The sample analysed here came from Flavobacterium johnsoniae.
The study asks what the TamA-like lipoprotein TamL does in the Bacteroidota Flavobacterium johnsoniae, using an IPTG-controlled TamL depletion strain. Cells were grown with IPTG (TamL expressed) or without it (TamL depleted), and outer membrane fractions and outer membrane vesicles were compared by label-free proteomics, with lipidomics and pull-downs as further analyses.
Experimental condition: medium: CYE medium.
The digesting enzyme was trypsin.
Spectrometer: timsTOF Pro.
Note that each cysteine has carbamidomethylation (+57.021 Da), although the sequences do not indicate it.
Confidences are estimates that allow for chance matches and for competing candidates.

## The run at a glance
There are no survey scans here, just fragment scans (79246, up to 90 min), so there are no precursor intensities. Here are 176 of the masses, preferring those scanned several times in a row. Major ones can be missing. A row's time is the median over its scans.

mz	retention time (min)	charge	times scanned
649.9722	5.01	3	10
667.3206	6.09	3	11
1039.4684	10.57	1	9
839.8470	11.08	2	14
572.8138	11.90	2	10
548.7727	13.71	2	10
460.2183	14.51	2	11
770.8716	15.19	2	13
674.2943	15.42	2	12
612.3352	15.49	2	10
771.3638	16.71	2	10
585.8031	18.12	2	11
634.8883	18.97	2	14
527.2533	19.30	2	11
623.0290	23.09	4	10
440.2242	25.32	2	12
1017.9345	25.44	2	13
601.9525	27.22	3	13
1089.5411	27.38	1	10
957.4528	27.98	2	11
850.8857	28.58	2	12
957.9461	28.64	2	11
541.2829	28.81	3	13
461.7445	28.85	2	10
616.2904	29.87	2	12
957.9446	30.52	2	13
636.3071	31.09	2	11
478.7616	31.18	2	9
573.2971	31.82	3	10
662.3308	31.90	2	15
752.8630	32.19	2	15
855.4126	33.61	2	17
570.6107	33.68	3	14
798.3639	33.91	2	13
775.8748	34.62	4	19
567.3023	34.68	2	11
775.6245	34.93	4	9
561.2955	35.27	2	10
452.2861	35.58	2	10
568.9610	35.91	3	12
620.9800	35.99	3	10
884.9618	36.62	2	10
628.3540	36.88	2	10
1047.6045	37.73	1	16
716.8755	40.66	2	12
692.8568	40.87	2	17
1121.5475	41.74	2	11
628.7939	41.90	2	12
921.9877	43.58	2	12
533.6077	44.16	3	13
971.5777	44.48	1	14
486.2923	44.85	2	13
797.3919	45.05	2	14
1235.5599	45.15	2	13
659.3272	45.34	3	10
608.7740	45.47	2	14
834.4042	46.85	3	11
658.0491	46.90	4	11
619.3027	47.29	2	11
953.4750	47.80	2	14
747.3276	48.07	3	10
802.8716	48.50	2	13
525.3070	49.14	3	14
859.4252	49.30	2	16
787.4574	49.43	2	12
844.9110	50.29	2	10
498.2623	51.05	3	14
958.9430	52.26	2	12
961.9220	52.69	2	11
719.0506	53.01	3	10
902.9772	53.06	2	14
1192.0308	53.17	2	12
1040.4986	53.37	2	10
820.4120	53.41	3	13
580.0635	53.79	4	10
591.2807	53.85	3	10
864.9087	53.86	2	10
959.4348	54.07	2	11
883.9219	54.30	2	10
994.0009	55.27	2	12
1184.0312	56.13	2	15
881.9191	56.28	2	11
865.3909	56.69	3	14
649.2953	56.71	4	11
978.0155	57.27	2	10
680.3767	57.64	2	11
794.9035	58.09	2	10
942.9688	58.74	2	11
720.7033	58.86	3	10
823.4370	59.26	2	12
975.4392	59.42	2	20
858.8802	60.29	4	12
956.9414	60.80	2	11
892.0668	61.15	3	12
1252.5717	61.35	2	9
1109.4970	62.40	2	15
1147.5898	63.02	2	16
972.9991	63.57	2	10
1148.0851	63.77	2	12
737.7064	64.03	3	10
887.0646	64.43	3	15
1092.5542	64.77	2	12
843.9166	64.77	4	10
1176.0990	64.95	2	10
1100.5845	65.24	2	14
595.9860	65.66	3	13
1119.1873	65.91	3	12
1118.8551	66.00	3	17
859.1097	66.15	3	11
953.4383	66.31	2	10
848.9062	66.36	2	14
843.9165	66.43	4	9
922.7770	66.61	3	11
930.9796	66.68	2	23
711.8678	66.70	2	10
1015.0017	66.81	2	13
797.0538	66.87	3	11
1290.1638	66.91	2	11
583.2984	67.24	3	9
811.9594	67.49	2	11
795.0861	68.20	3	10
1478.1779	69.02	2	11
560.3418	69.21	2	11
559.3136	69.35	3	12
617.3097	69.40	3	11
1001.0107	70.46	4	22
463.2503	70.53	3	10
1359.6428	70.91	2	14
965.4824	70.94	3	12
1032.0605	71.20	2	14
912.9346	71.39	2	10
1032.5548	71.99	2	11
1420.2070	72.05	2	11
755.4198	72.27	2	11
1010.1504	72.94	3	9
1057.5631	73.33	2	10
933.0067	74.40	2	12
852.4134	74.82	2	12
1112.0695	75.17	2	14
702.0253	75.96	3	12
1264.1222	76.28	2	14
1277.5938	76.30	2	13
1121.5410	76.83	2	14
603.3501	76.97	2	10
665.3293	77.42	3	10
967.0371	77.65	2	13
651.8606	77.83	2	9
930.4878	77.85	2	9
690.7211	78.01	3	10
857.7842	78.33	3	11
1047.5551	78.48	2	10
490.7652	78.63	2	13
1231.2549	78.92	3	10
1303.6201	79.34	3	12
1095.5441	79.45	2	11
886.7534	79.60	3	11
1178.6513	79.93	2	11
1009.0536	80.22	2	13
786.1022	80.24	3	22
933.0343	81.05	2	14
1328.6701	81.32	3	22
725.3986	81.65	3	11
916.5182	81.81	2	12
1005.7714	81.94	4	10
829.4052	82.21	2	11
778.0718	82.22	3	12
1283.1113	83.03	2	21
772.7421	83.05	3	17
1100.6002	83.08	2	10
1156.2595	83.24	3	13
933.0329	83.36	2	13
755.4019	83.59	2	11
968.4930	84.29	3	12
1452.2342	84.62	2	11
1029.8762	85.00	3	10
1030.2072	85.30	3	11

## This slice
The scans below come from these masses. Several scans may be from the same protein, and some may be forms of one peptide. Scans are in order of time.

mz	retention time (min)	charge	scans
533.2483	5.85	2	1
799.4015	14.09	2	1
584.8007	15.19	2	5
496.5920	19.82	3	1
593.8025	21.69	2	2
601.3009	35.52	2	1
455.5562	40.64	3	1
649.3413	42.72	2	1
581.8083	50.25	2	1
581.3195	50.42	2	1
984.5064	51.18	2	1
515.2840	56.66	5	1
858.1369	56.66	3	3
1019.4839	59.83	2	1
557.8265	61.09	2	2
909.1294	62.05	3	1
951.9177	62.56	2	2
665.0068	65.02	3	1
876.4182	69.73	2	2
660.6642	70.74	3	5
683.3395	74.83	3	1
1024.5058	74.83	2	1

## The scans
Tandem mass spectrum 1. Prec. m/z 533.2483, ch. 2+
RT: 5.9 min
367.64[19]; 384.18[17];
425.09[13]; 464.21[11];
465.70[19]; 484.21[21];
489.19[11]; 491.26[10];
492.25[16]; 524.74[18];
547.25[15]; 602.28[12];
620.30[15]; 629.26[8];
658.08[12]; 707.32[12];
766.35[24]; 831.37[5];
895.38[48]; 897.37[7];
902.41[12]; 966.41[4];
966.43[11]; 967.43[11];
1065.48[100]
Assignments: 491.26 -> y5, 766.35 -> y7, 895.38 -> y8, 966.43 -> y9, 602.28 -> y6-NH3, 524.74 -> parent-NH3++, 1065.48 -> parent, 967.43 -> y9 isotope
Assignment: VAEM(+15.99)QTGEGK
Assignment confidence: 0.90
Source protein: Protein translocase subunit SecA (secA, A5F9W6)

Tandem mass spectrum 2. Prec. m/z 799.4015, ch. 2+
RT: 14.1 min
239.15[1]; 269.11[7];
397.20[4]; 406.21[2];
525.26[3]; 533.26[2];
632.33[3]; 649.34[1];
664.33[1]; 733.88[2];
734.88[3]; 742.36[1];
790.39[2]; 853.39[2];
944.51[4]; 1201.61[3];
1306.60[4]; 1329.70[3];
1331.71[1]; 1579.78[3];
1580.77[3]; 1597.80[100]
Assignments: 533.26 -> y5, 632.33 -> y6, 944.51 -> y9, 1201.61 -> y11, 1329.70 -> y12, 733.88 -> y13++, 269.11 -> b2, 397.20 -> b3, 525.26 -> b4, 853.39 -> b7, 1306.60 -> b11-NH3, 790.39 -> parent-H2O++, 1597.80 -> parent
Assignment: MHKQEAQIVEEAGK
Assignment confidence: 0.99
Source protein: Protein translocase subunit SecA (secA, A5F9W6)

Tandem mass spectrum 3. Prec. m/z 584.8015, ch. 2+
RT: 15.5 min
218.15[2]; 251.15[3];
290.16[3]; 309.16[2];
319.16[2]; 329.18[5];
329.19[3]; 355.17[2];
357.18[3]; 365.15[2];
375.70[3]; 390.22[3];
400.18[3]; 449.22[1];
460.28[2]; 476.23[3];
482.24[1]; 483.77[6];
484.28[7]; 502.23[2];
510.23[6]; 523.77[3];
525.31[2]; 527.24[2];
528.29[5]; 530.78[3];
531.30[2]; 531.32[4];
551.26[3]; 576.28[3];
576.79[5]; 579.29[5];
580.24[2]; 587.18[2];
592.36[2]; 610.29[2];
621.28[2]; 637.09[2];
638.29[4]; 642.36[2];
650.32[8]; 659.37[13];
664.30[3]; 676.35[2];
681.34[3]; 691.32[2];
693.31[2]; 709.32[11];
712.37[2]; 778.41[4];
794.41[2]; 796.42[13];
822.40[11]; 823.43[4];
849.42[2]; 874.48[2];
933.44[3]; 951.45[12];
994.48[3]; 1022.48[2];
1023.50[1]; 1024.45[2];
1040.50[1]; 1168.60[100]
Assignments: 218.15 -> y2, 460.28 -> y4, 531.32 -> y5, 659.37 -> y6, 796.42 -> y7, 483.77 -> y9++, 510.23 -> b5, 638.29 -> b6, 709.32 -> b7, 355.17 -> b7++, 822.40 -> b8, 951.45 -> b9, 476.23 -> b9++, 1022.48 -> b10, 329.18 -> y3-H2O, 642.36 -> y6-NH3, 778.41 -> y7-H2O, 691.32 -> b7-H2O, 933.44 -> b9-H2O, 482.24 -> a5, 794.41 -> a8, 576.28 -> parent-NH3++, 1168.60 -> parent, 484.28 -> y9++ isotope
Assignment: SDGLHQAIEAK
Assignment confidence: 0.99
Source protein: Protein translocase subunit SecA (secA, A5F9W6)

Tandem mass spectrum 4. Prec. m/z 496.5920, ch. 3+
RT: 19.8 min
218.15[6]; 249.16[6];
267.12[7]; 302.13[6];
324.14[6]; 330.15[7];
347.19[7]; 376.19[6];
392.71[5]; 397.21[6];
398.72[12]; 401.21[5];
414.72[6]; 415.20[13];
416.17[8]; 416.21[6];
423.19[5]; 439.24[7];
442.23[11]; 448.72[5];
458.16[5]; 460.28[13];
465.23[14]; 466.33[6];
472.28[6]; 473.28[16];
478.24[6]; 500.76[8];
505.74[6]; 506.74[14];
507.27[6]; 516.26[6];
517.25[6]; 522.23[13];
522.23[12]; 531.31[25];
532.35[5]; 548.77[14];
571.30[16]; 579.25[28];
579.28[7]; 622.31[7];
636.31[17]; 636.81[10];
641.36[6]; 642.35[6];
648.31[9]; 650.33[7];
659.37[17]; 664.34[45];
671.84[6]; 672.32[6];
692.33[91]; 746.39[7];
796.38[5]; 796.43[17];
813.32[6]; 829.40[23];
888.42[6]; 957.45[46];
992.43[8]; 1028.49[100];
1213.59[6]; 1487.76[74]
Compared with scan 3, the neutral mass is about 319.17 Da heavier. Shared peaks include that scan's y2, y4, y5, y6 and y7. Shifted by that mass: that scan's b5 to 829.40 (b7 here), b6 to 957.45 (b8 here), b7 to 1028.49 (b9 here).
Assignments: 218.15 -> y2, 347.19 -> y3, 460.28 -> y4, 531.31 -> y5, 659.37 -> y6, 796.43 -> y7, 398.72 -> y7++, 522.23 -> b4, 579.25 -> b5, 692.33 -> b6, 829.40 -> b7, 415.20 -> b7++, 957.45 -> b8, 1028.49 -> b9, 571.30 -> b10++, 641.36 -> y6-H2O, 642.35 -> y6-NH3, 505.74 -> b9-H2O++, 664.34 -> a6, 1487.76 -> parent, 442.23 -> internal QAIE
Assignment: RYSDGLHQAIEAK
Assignment confidence: 0.99
Source protein: Protein translocase subunit SecA (secA, A5F9W6)

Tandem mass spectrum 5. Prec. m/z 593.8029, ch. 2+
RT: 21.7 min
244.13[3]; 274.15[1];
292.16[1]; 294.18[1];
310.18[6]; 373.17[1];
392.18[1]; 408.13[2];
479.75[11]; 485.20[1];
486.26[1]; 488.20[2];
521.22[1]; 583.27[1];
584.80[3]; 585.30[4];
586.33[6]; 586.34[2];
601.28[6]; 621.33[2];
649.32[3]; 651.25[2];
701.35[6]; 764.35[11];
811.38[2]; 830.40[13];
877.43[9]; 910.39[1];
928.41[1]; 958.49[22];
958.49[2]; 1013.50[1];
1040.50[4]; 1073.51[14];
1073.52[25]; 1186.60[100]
Assignments: 310.18 -> y2, 586.33 -> y4, 701.35 -> y5, 830.40 -> y6, 958.49 -> y7, 479.75 -> y7++, 1073.52 -> y8, 486.26 -> b4, 601.28 -> b5, 764.35 -> b6, 877.43 -> b7, 1040.50 -> b8, 292.16 -> y2-H2O, 583.27 -> b5-H2O, 584.80 -> parent-H2O++, 585.30 -> parent-NH3++, 1186.60 -> parent, 244.13 -> internal DK, 373.17 -> internal DKE, 488.20 -> internal DKED
Assignment: IDKEDYIYK
Assignment confidence: 0.99
Source protein: Protein translocase subunit SecA (secA, A5F9W6)

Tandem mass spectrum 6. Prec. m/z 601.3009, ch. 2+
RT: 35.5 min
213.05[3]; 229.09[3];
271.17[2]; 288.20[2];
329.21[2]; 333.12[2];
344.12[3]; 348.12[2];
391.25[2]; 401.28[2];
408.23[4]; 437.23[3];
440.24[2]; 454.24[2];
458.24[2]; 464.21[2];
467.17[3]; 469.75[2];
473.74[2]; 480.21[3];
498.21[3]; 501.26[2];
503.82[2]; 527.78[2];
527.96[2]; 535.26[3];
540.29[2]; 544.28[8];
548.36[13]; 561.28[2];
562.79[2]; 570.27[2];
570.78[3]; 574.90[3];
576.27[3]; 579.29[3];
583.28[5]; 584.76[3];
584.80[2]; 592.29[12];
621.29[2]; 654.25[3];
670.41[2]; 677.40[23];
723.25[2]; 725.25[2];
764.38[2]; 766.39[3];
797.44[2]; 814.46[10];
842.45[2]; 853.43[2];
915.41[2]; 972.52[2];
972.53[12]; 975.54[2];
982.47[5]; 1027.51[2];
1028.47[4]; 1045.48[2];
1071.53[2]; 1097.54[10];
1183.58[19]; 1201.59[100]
Assignments: 288.20 -> y2, 548.36 -> y4, 677.40 -> y5, 814.46 -> y6, 972.53 -> y8, 544.28 -> y9++, 654.25 -> b6, 271.17 -> y2-NH3, 797.44 -> y6-NH3, 213.05 -> b2-NH3, 592.29 -> parent-H2O++, 1201.59 -> parent
Assignment: NDGTHEFILR
Assignment confidence: 0.99
Source protein: Type IX secretion system membrane protein, PorP/SprF family (SAMN05444388_10499, A0A1M5M9Y4)

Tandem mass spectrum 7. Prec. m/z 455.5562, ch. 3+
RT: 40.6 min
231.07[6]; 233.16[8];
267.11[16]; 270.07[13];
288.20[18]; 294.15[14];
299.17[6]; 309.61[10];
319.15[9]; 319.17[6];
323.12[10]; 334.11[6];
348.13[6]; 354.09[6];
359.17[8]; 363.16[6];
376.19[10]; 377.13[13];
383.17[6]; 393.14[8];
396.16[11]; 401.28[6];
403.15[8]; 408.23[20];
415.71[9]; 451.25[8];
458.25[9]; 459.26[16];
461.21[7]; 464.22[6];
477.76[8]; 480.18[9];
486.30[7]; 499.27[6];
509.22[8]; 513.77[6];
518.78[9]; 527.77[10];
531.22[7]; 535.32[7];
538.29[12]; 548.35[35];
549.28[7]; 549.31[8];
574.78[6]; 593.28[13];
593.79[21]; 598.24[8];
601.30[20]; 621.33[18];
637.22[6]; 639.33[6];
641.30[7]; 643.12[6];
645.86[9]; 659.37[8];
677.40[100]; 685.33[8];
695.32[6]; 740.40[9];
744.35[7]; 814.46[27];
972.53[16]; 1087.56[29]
Compared with scan 6, this peptide measures about 163.06 Da heavier. The peaks in common include scan 6's y2, y4, y5, y6 and y8.
Assignments: 288.20 -> y2, 401.28 -> y3, 548.35 -> y4, 677.40 -> y5, 814.46 -> y6, 458.25 -> y7++, 972.53 -> y8, 1087.56 -> y9, 601.30 -> y10++, 393.14 -> b3, 659.37 -> y5-H2O, 477.76 -> y8-H2O++
Assignment: YNDGTHEFILR
Assignment confidence: 0.99
Source protein: Type IX secretion system membrane protein, PorP/SprF family (SAMN05444388_10499, A0A1M5M9Y4)

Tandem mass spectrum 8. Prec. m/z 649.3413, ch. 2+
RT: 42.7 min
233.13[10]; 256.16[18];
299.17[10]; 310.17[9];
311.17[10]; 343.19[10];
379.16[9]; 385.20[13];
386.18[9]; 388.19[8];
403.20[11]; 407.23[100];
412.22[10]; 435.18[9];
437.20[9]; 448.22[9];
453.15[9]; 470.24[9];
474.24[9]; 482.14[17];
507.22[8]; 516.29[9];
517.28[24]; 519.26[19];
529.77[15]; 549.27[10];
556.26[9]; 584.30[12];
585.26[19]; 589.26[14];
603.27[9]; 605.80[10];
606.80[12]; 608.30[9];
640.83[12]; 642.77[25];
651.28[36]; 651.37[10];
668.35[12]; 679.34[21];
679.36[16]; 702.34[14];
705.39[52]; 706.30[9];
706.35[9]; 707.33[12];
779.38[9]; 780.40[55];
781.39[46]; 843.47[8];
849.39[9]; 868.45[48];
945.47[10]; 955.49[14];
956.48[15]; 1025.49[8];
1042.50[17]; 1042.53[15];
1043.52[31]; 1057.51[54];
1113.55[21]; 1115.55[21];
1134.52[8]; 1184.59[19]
Assignments: 310.17 -> y2, 407.23 -> y3, 705.39 -> y6, 868.45 -> y7, 955.49 -> y8, 1042.53 -> y9, 1113.55 -> y10, 1184.59 -> y11, 256.16 -> b3, 343.19 -> b4, 1025.49 -> y9-NH3, 412.22 -> b5-H2O, 640.83 -> parent-NH3++
Assignment: LAASSYGLQPYK
Assignment confidence: 0.99
Source protein: Nitroreductase (SAMN05444388_102460, A0A1M5JBM0)

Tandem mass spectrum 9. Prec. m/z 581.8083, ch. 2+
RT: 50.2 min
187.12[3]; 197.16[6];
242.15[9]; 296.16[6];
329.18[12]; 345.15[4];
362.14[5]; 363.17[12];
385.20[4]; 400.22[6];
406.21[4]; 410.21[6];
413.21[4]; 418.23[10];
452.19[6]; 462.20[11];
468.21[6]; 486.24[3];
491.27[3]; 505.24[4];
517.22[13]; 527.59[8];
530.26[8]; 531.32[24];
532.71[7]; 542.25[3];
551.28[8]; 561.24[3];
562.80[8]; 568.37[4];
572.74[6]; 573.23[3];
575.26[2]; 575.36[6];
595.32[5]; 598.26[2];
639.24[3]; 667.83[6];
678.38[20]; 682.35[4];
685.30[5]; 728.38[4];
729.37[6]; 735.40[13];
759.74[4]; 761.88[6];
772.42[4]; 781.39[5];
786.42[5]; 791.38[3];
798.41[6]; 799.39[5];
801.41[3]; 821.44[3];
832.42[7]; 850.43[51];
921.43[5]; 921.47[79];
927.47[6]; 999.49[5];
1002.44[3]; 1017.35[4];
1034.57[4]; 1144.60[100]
Assignments: 418.23 -> y4, 531.32 -> y5, 678.38 -> y6, 735.40 -> y7, 850.43 -> y8, 921.47 -> y9, 242.15 -> b2, 329.18 -> y3-H2O, 400.22 -> y4-H2O, 832.42 -> y8-H2O, 296.16 -> b3-NH3, 410.21 -> b4-H2O, 468.21 -> b5-NH3, 798.41 -> b8-H2O, 385.20 -> internal LAEA
Assignment: QLAN(+0.98)GFLAEAK
Assignment confidence: 0.99
Source protein: Protein translocase subunit SecA (secA, A5F9W6)

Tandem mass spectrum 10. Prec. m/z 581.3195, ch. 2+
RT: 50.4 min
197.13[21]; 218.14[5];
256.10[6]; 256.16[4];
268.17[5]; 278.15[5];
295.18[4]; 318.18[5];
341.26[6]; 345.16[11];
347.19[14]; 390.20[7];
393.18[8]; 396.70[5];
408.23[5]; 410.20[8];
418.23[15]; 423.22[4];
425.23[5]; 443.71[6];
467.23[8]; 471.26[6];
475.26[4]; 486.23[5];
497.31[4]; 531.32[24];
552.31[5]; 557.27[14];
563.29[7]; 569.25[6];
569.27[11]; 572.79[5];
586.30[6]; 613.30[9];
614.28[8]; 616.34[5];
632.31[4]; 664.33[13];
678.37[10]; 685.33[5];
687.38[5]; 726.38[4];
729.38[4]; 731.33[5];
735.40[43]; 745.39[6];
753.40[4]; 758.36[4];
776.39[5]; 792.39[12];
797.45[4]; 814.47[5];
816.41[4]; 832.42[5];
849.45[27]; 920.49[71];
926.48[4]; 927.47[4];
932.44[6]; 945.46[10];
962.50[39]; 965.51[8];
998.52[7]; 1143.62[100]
Relative to scan 9, this peptide measures about 0.98 Da lighter. The peaks in common include that scan's y4, y5, y6 and y7. Moved by the same mass: scan 9's y8 to 849.45, y9 to 920.49.
Assignments: 347.19 -> y3, 418.23 -> y4, 531.32 -> y5, 678.37 -> y6, 735.40 -> y7, 849.45 -> y8, 425.23 -> y8++, 920.49 -> y9, 832.42 -> y8-NH3, 295.18 -> b3-H2O, 410.20 -> b4-NH3, 467.23 -> b5-NH3, 926.48 -> b9-H2O, 927.47 -> b9-NH3
Assignment: QLANGFLAEAK
Assignment confidence: 0.99
Source protein: Protein translocase subunit SecA (secA, A5F9W6)

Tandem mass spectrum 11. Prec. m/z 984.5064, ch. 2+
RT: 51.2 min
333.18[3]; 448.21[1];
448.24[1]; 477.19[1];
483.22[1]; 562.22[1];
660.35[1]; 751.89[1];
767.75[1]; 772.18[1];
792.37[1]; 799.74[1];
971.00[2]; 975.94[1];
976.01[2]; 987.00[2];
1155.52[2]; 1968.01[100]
Assignments: 333.18 -> y3, 448.21 -> y4, 660.35 -> y6, 751.89 -> b13-H2O++, 976.01 -> parent-NH3++, 1968.01 -> parent
Assignment: DREFSATKPYIVIDGEK
Assignment confidence: 0.60
Competing matches: other 0.40
Source protein: Protein translocase subunit SecA (secA, A5F9W6), if the peptide is right

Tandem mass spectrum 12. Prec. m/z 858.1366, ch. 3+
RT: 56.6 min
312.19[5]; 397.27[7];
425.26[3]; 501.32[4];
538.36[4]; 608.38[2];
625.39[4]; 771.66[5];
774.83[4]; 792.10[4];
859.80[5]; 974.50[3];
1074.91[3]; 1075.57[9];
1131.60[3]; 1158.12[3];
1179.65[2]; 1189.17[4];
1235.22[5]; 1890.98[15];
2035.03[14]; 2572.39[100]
Assignments: 1890.98 -> y16, 974.50 -> y17++, 2035.03 -> y18, 792.10 -> y21+++, 312.19 -> b3, 538.36 -> b5, 625.39 -> b6, 2572.39 -> parent
Assignment: TPLIISGPVPQGDRHEFNELKPK
Assignment confidence: 0.60
Competing matches: other 0.40
Source protein: Protein translocase subunit SecA (secA, A5F9W6), if the peptide is right

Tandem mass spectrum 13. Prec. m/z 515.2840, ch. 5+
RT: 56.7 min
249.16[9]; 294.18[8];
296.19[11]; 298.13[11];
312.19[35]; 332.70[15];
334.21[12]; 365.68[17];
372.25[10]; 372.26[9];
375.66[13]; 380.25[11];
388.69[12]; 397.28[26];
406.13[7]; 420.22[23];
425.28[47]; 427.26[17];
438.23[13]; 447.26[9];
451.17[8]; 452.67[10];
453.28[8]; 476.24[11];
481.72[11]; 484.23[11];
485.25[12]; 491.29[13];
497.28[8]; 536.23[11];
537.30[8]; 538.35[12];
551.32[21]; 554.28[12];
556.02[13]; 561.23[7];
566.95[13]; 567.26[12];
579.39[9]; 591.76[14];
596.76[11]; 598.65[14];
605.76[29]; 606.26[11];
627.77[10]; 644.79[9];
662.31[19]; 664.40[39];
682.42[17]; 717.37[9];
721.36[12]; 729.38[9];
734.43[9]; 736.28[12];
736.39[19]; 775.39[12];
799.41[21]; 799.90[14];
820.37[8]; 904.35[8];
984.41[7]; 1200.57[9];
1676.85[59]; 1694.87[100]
Assignments: 372.26 -> y3, 799.41 -> y13++, 1694.87 -> y14, 598.65 -> y15+++, 312.19 -> b3, 425.28 -> b4, 538.35 -> b5, 682.42 -> b7, 1676.85 -> y14-H2O, 664.40 -> b7-H2O
Assignment: TPLIISGPVPQGDRHEFNELKPK
Assignment confidence: 0.90
Source protein: Protein translocase subunit SecA (secA, A5F9W6)

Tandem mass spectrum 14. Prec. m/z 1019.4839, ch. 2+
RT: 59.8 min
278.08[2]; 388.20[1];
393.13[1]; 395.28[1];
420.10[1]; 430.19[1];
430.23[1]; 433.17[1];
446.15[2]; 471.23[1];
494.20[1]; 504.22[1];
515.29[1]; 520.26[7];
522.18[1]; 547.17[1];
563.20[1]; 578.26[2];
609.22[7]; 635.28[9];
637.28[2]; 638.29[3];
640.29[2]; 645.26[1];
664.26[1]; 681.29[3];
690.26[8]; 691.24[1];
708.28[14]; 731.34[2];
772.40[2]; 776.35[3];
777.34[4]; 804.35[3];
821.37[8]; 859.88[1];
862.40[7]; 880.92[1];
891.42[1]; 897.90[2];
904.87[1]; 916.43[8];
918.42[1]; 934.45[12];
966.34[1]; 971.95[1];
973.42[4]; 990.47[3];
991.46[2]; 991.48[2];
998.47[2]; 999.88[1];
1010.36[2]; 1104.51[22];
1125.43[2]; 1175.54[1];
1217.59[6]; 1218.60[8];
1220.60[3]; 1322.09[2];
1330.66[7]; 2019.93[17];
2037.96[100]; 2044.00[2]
Assignments: 520.26 -> y4, 635.28 -> y5, 862.40 -> y7, 990.47 -> y8, 1104.51 -> y9, 1217.59 -> y10, 1330.66 -> y11, 393.13 -> b3, 494.20 -> b4, 609.22 -> b5, 708.28 -> b6, 821.37 -> b7, 934.45 -> b8, 388.20 -> y3-H2O, 731.34 -> y6-NH3, 690.26 -> b6-H2O, 804.35 -> b7-NH3, 916.43 -> b8-H2O, 2037.96 -> parent, 446.15 -> internal DNTD, 1218.60 -> y10 isotope
Assignment: YDNTDVLLNQNIDNQMK
Assignment confidence: 0.99
Source protein: Type IX secretion system membrane protein, PorP/SprF family (SAMN05444388_10499, A0A1M5M9Y4)

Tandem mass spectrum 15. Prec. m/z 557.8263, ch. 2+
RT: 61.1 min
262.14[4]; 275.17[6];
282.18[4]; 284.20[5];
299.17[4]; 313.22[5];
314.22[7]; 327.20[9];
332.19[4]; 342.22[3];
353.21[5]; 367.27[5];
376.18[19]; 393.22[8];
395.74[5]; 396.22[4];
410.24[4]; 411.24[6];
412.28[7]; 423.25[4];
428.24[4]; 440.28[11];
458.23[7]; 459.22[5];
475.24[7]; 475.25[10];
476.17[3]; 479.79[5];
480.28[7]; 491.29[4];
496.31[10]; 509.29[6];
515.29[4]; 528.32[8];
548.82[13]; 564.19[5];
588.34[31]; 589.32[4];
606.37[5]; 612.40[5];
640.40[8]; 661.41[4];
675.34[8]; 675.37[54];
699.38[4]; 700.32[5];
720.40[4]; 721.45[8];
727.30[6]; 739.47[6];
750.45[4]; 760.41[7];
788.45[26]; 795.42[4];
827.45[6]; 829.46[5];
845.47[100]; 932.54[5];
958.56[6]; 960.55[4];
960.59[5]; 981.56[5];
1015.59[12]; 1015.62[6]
Assignments: 262.14 -> y2, 376.18 -> y3, 475.25 -> y4, 588.34 -> y5, 675.37 -> y6, 788.45 -> y7, 845.47 -> y8, 423.25 -> y8++, 958.56 -> y9, 479.79 -> y9++, 1015.59 -> y10, 327.20 -> b4, 440.28 -> b5, 640.40 -> b7, 739.47 -> b8, 458.23 -> y4-NH3, 827.45 -> y8-H2O, 721.45 -> b8-H2O, 612.40 -> a7, 548.82 -> parent-H2O++, 284.20 -> internal LGL
Assignment: VGLGLSIVNDK
Assignment confidence: 0.99
Source protein: Type IX secretion system membrane protein, PorP/SprF family (SAMN05444388_10499, A0A1M5M9Y4)

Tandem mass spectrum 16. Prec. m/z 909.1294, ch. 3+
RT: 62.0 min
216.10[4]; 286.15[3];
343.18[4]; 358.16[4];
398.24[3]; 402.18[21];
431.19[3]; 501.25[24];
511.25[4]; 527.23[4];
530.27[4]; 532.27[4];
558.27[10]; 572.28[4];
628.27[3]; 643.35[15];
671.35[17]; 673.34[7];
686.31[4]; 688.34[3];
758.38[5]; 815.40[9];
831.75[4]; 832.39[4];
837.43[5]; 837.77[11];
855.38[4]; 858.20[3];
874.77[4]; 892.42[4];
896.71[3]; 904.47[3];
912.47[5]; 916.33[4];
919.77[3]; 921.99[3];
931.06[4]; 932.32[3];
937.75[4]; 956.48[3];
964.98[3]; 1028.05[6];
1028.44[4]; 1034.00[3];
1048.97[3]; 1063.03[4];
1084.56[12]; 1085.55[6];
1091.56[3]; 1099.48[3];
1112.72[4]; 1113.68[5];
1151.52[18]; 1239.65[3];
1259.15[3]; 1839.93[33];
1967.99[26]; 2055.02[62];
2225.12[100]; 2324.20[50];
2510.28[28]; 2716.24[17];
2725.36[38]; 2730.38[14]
Assignments: 1839.93 -> y16, 1967.99 -> y18, 2055.02 -> y19, 1084.56 -> y20++, 2225.12 -> y21, 2324.20 -> y22, 2510.28 -> y23, 837.43 -> y23+++, 216.10 -> b2, 402.18 -> b3, 501.25 -> b4, 558.27 -> b5, 671.35 -> b6, 758.38 -> b7, 815.40 -> b8, 1034.00 -> b20++, 643.35 -> a6, 2725.36 -> parent, 286.15 -> internal WV, 343.18 -> internal WVG
Assignment: SQWVGISGAPETQSFSIHGPLRNEK
Assignment confidence: 0.90
Source protein: Type IX secretion system membrane protein, PorP/SprF family (SAMN05444388_10499, A0A1M5M9Y4)

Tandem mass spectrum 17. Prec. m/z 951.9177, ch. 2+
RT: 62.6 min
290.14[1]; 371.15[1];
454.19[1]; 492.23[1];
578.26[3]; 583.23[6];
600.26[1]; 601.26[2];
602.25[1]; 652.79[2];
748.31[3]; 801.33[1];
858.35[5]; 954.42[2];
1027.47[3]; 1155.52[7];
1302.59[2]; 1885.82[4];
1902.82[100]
Assignments: 748.31 -> y7, 602.25 -> b5, 1155.52 -> b9, 578.26 -> b9++, 1902.82 -> parent
Assignment: DKDQDRYFSGENESGR
Assignment confidence: 0.60
Competing matches: other 0.40
Source protein: TonB-linked outer membrane protein, SusC/RagA family (SAMN05444388_104250, A0A1M5MP14), if the peptide is right

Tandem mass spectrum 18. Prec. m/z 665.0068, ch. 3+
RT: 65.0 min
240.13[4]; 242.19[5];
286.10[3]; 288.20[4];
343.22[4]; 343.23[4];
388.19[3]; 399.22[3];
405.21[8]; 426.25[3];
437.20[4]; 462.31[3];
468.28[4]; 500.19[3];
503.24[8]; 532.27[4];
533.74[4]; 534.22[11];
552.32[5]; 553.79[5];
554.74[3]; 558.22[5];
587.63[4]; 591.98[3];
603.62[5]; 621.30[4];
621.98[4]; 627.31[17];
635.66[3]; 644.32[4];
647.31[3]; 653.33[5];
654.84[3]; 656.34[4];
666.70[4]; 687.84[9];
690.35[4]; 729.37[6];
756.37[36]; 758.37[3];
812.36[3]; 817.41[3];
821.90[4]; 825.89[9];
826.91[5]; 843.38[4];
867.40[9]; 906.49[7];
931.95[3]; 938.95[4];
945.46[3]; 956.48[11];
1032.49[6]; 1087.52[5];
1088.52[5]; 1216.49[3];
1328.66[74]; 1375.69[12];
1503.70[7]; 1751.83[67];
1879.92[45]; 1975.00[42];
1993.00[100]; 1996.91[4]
Assignments: 288.20 -> y2, 532.27 -> y4, 756.37 -> y6, 956.48 -> y8, 1087.52 -> y9, 644.32 -> y11++, 687.84 -> y12++, 1503.70 -> y13, 825.89 -> y14++, 1751.83 -> y15, 1879.92 -> y16, 627.31 -> y16+++, 242.19 -> b2, 343.23 -> b3, 906.49 -> b8, 867.40 -> y15-H2O++, 931.95 -> y16-NH3++, 553.79 -> b10-H2O++, 1993.00 -> parent
Assignment: IKTFESSLMSLSHDELR
Assignment confidence: 0.99
Source protein: Protein translocase subunit SecA (secA, A5F9W6)

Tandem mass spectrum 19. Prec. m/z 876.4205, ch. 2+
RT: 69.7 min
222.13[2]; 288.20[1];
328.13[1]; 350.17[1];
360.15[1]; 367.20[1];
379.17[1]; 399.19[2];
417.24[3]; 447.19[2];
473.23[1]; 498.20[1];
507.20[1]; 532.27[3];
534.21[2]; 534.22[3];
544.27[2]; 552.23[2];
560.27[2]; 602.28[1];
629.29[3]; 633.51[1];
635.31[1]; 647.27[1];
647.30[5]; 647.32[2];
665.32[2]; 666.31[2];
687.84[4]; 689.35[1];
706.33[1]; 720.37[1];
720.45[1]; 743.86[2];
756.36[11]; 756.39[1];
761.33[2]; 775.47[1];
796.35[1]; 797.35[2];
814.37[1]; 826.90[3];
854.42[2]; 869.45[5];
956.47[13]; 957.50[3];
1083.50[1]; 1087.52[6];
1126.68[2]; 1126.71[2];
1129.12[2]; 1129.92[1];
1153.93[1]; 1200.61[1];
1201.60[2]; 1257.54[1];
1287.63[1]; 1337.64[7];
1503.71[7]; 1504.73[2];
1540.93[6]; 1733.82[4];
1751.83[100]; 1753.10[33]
Compared with scan 18, the neutral mass is about 241.17 Da lighter. Shared peaks include scan 18's y2, y4, y6, y8, y9, y12++ and y13. Moved by the same mass: that scan's b8 to 665.32 (b6 here).
Assignments: 288.20 -> y2, 417.24 -> y3, 532.27 -> y4, 756.36 -> y6, 869.45 -> y7, 956.47 -> y8, 1087.52 -> y9, 544.27 -> y9++, 1200.61 -> y10, 1287.63 -> y11, 687.84 -> y12++, 1503.71 -> y13, 552.23 -> b5, 665.32 -> b6, 796.35 -> b7, 1083.50 -> b10, 635.31 -> y11-H2O++, 743.86 -> y13-NH3++, 447.19 -> b4-H2O, 534.22 -> b5-H2O, 647.30 -> b6-H2O, 350.17 -> a3, 1751.83 -> parent
Assignment: TFESSLMSLSHDELR
Assignment confidence: 0.99
Source protein: Protein translocase subunit SecA (secA, A5F9W6)

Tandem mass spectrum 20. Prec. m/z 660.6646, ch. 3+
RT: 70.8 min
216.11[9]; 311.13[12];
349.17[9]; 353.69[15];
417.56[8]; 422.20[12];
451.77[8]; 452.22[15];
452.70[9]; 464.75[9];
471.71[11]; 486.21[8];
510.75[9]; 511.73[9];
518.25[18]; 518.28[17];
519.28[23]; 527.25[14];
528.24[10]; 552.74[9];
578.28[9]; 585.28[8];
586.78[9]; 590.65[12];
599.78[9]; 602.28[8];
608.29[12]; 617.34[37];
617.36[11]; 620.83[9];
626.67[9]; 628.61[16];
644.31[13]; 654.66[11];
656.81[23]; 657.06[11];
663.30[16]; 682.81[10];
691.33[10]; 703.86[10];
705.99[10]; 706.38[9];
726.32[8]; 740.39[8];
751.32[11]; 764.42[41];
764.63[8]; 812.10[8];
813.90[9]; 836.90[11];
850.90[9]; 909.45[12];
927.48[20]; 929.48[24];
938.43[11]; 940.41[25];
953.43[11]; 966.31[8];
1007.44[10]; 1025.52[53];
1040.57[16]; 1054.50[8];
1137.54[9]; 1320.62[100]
Assignments: 518.28 -> y4, 617.34 -> y5, 764.42 -> y6, 927.48 -> y7, 1040.57 -> y8, 620.83 -> y10++, 940.41 -> b8, 527.25 -> b9++, 608.29 -> b5-NH3, 518.25 -> b9-H2O++, 599.78 -> b10-H2O++, 654.66 -> parent-H2O+++
Assignment: EMHKVDEALYFVIEEK
Assignment confidence: 0.90
Source protein: Protein translocase subunit SecA (secA, A5F9W6)

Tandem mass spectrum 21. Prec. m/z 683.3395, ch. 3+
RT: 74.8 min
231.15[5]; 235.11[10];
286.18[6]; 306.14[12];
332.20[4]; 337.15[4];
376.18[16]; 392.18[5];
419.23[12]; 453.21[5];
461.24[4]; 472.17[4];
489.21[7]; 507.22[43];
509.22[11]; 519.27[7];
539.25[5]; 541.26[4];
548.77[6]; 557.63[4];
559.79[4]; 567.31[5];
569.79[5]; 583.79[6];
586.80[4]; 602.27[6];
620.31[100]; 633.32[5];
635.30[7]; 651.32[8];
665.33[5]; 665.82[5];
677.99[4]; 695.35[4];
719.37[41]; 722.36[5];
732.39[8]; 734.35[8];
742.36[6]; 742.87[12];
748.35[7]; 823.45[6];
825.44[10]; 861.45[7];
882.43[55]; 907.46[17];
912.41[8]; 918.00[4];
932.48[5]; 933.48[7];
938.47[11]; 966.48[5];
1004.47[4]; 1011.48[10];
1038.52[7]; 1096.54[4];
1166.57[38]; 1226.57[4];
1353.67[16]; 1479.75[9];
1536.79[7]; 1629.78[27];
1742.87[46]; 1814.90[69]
Assignments: 376.18 -> y3, 507.22 -> y4, 620.31 -> y5, 719.37 -> y6, 882.43 -> y7, 1011.48 -> y8, 1353.67 -> y11, 1629.78 -> y13, 1742.87 -> y14, 907.46 -> y15++, 235.11 -> b2, 306.14 -> b3, 419.23 -> b4, 695.35 -> b6, 938.47 -> b8, 519.27 -> b9++, 1166.57 -> b10, 583.79 -> b10++, 665.33 -> b11++, 489.21 -> y4-H2O, 332.20 -> internal ALF, 392.18 -> internal VEY
Assignment: AYALFEKDVEYVIMDNK
Assignment confidence: 0.99
Source protein: Protein translocase subunit SecA (secA, A5F9W6)

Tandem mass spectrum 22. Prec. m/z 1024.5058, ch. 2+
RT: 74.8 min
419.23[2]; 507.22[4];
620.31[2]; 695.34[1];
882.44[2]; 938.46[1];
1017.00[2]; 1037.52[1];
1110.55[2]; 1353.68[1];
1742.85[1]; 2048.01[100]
Same neutral mass as scan 21, in a different charge state and at about the same time. The peaks in common include that scan's b4, b6, b8, y4, y5, y7, y11 and y14.
Assignments: 507.22 -> y4, 620.31 -> y5, 882.44 -> y7, 1110.55 -> y9, 1353.68 -> y11, 1742.85 -> y14, 419.23 -> b4, 695.34 -> b6, 938.46 -> b8, 1037.52 -> b9, 2048.01 -> parent
Assignment: AYALFEKDVEYVIMDNK
Assignment confidence: 0.90
Source protein: Protein translocase subunit SecA (secA, A5F9W6)

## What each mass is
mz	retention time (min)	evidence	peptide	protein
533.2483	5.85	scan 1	VAEM(+15.99)QTGEGK	secA
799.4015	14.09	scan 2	MHKQEAQIVEEAGK	secA
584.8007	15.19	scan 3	SDGLHQAIEAK	secA
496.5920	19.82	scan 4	RYSDGLHQAIEAK	secA
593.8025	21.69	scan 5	IDKEDYIYK	secA
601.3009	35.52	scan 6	NDGTHEFILR	Type IX secretion system membrane protein, PorP/SprF family (A0A1M5M9Y4)
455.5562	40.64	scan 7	YNDGTHEFILR	Type IX secretion system membrane protein, PorP/SprF family (A0A1M5M9Y4)
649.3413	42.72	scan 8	LAASSYGLQPYK	Nitroreductase (A0A1M5JBM0)
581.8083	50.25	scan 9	QLAN(+0.98)GFLAEAK	secA
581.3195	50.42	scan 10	QLANGFLAEAK	secA
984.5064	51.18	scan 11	DREFSATKPYIVIDGEK (uncertain)	secA, if the peptide is right
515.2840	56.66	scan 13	TPLIISGPVPQGDRHEFNELKPK	secA
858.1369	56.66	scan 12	TPLIISGPVPQGDRHEFNELKPK (uncertain)	secA, if the peptide is right
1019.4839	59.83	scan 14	YDNTDVLLNQNIDNQMK	Type IX secretion system membrane protein, PorP/SprF family (A0A1M5M9Y4)
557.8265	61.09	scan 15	VGLGLSIVNDK	Type IX secretion system membrane protein, PorP/SprF family (A0A1M5M9Y4)
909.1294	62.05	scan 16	SQWVGISGAPETQSFSIHGPLRNEK	Type IX secretion system membrane protein, PorP/SprF family (A0A1M5M9Y4)
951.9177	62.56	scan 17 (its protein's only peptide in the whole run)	DKDQDRYFSGENESGR (uncertain)	TonB-linked outer membrane protein, SusC/RagA family (A0A1M5MP14), if the peptide is right (rests on one peptide)
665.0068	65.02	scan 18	IKTFESSLMSLSHDELR	secA
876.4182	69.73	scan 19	TFESSLMSLSHDELR	secA
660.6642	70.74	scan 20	EMHKVDEALYFVIEEK	secA
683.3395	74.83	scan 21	AYALFEKDVEYVIMDNK	secA
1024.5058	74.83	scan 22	AYALFEKDVEYVIMDNK	secA

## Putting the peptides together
- Scans 1, 2, 3, 4, 5, 9, 10, 13, 18, 19, 20, 21 and 22: 11 peptides of Protein translocase subunit SecA (secA, A5F9W6). These scans cover residues 30-46, 189-198, 312-334, 344-354, 409-424, 496-512, 528-540, 601-609 and 663-676 of its 1114 residues. Scans 11 and 12 may belong here too.
- Scans 6, 7, 14, 15 and 16: 5 peptides of Type IX secretion system membrane protein, PorP/SprF family (SAMN05444388_10499, A0A1M5M9Y4). These scans cover residues 60-95, 141-157 and 284-294 of its 310 residues.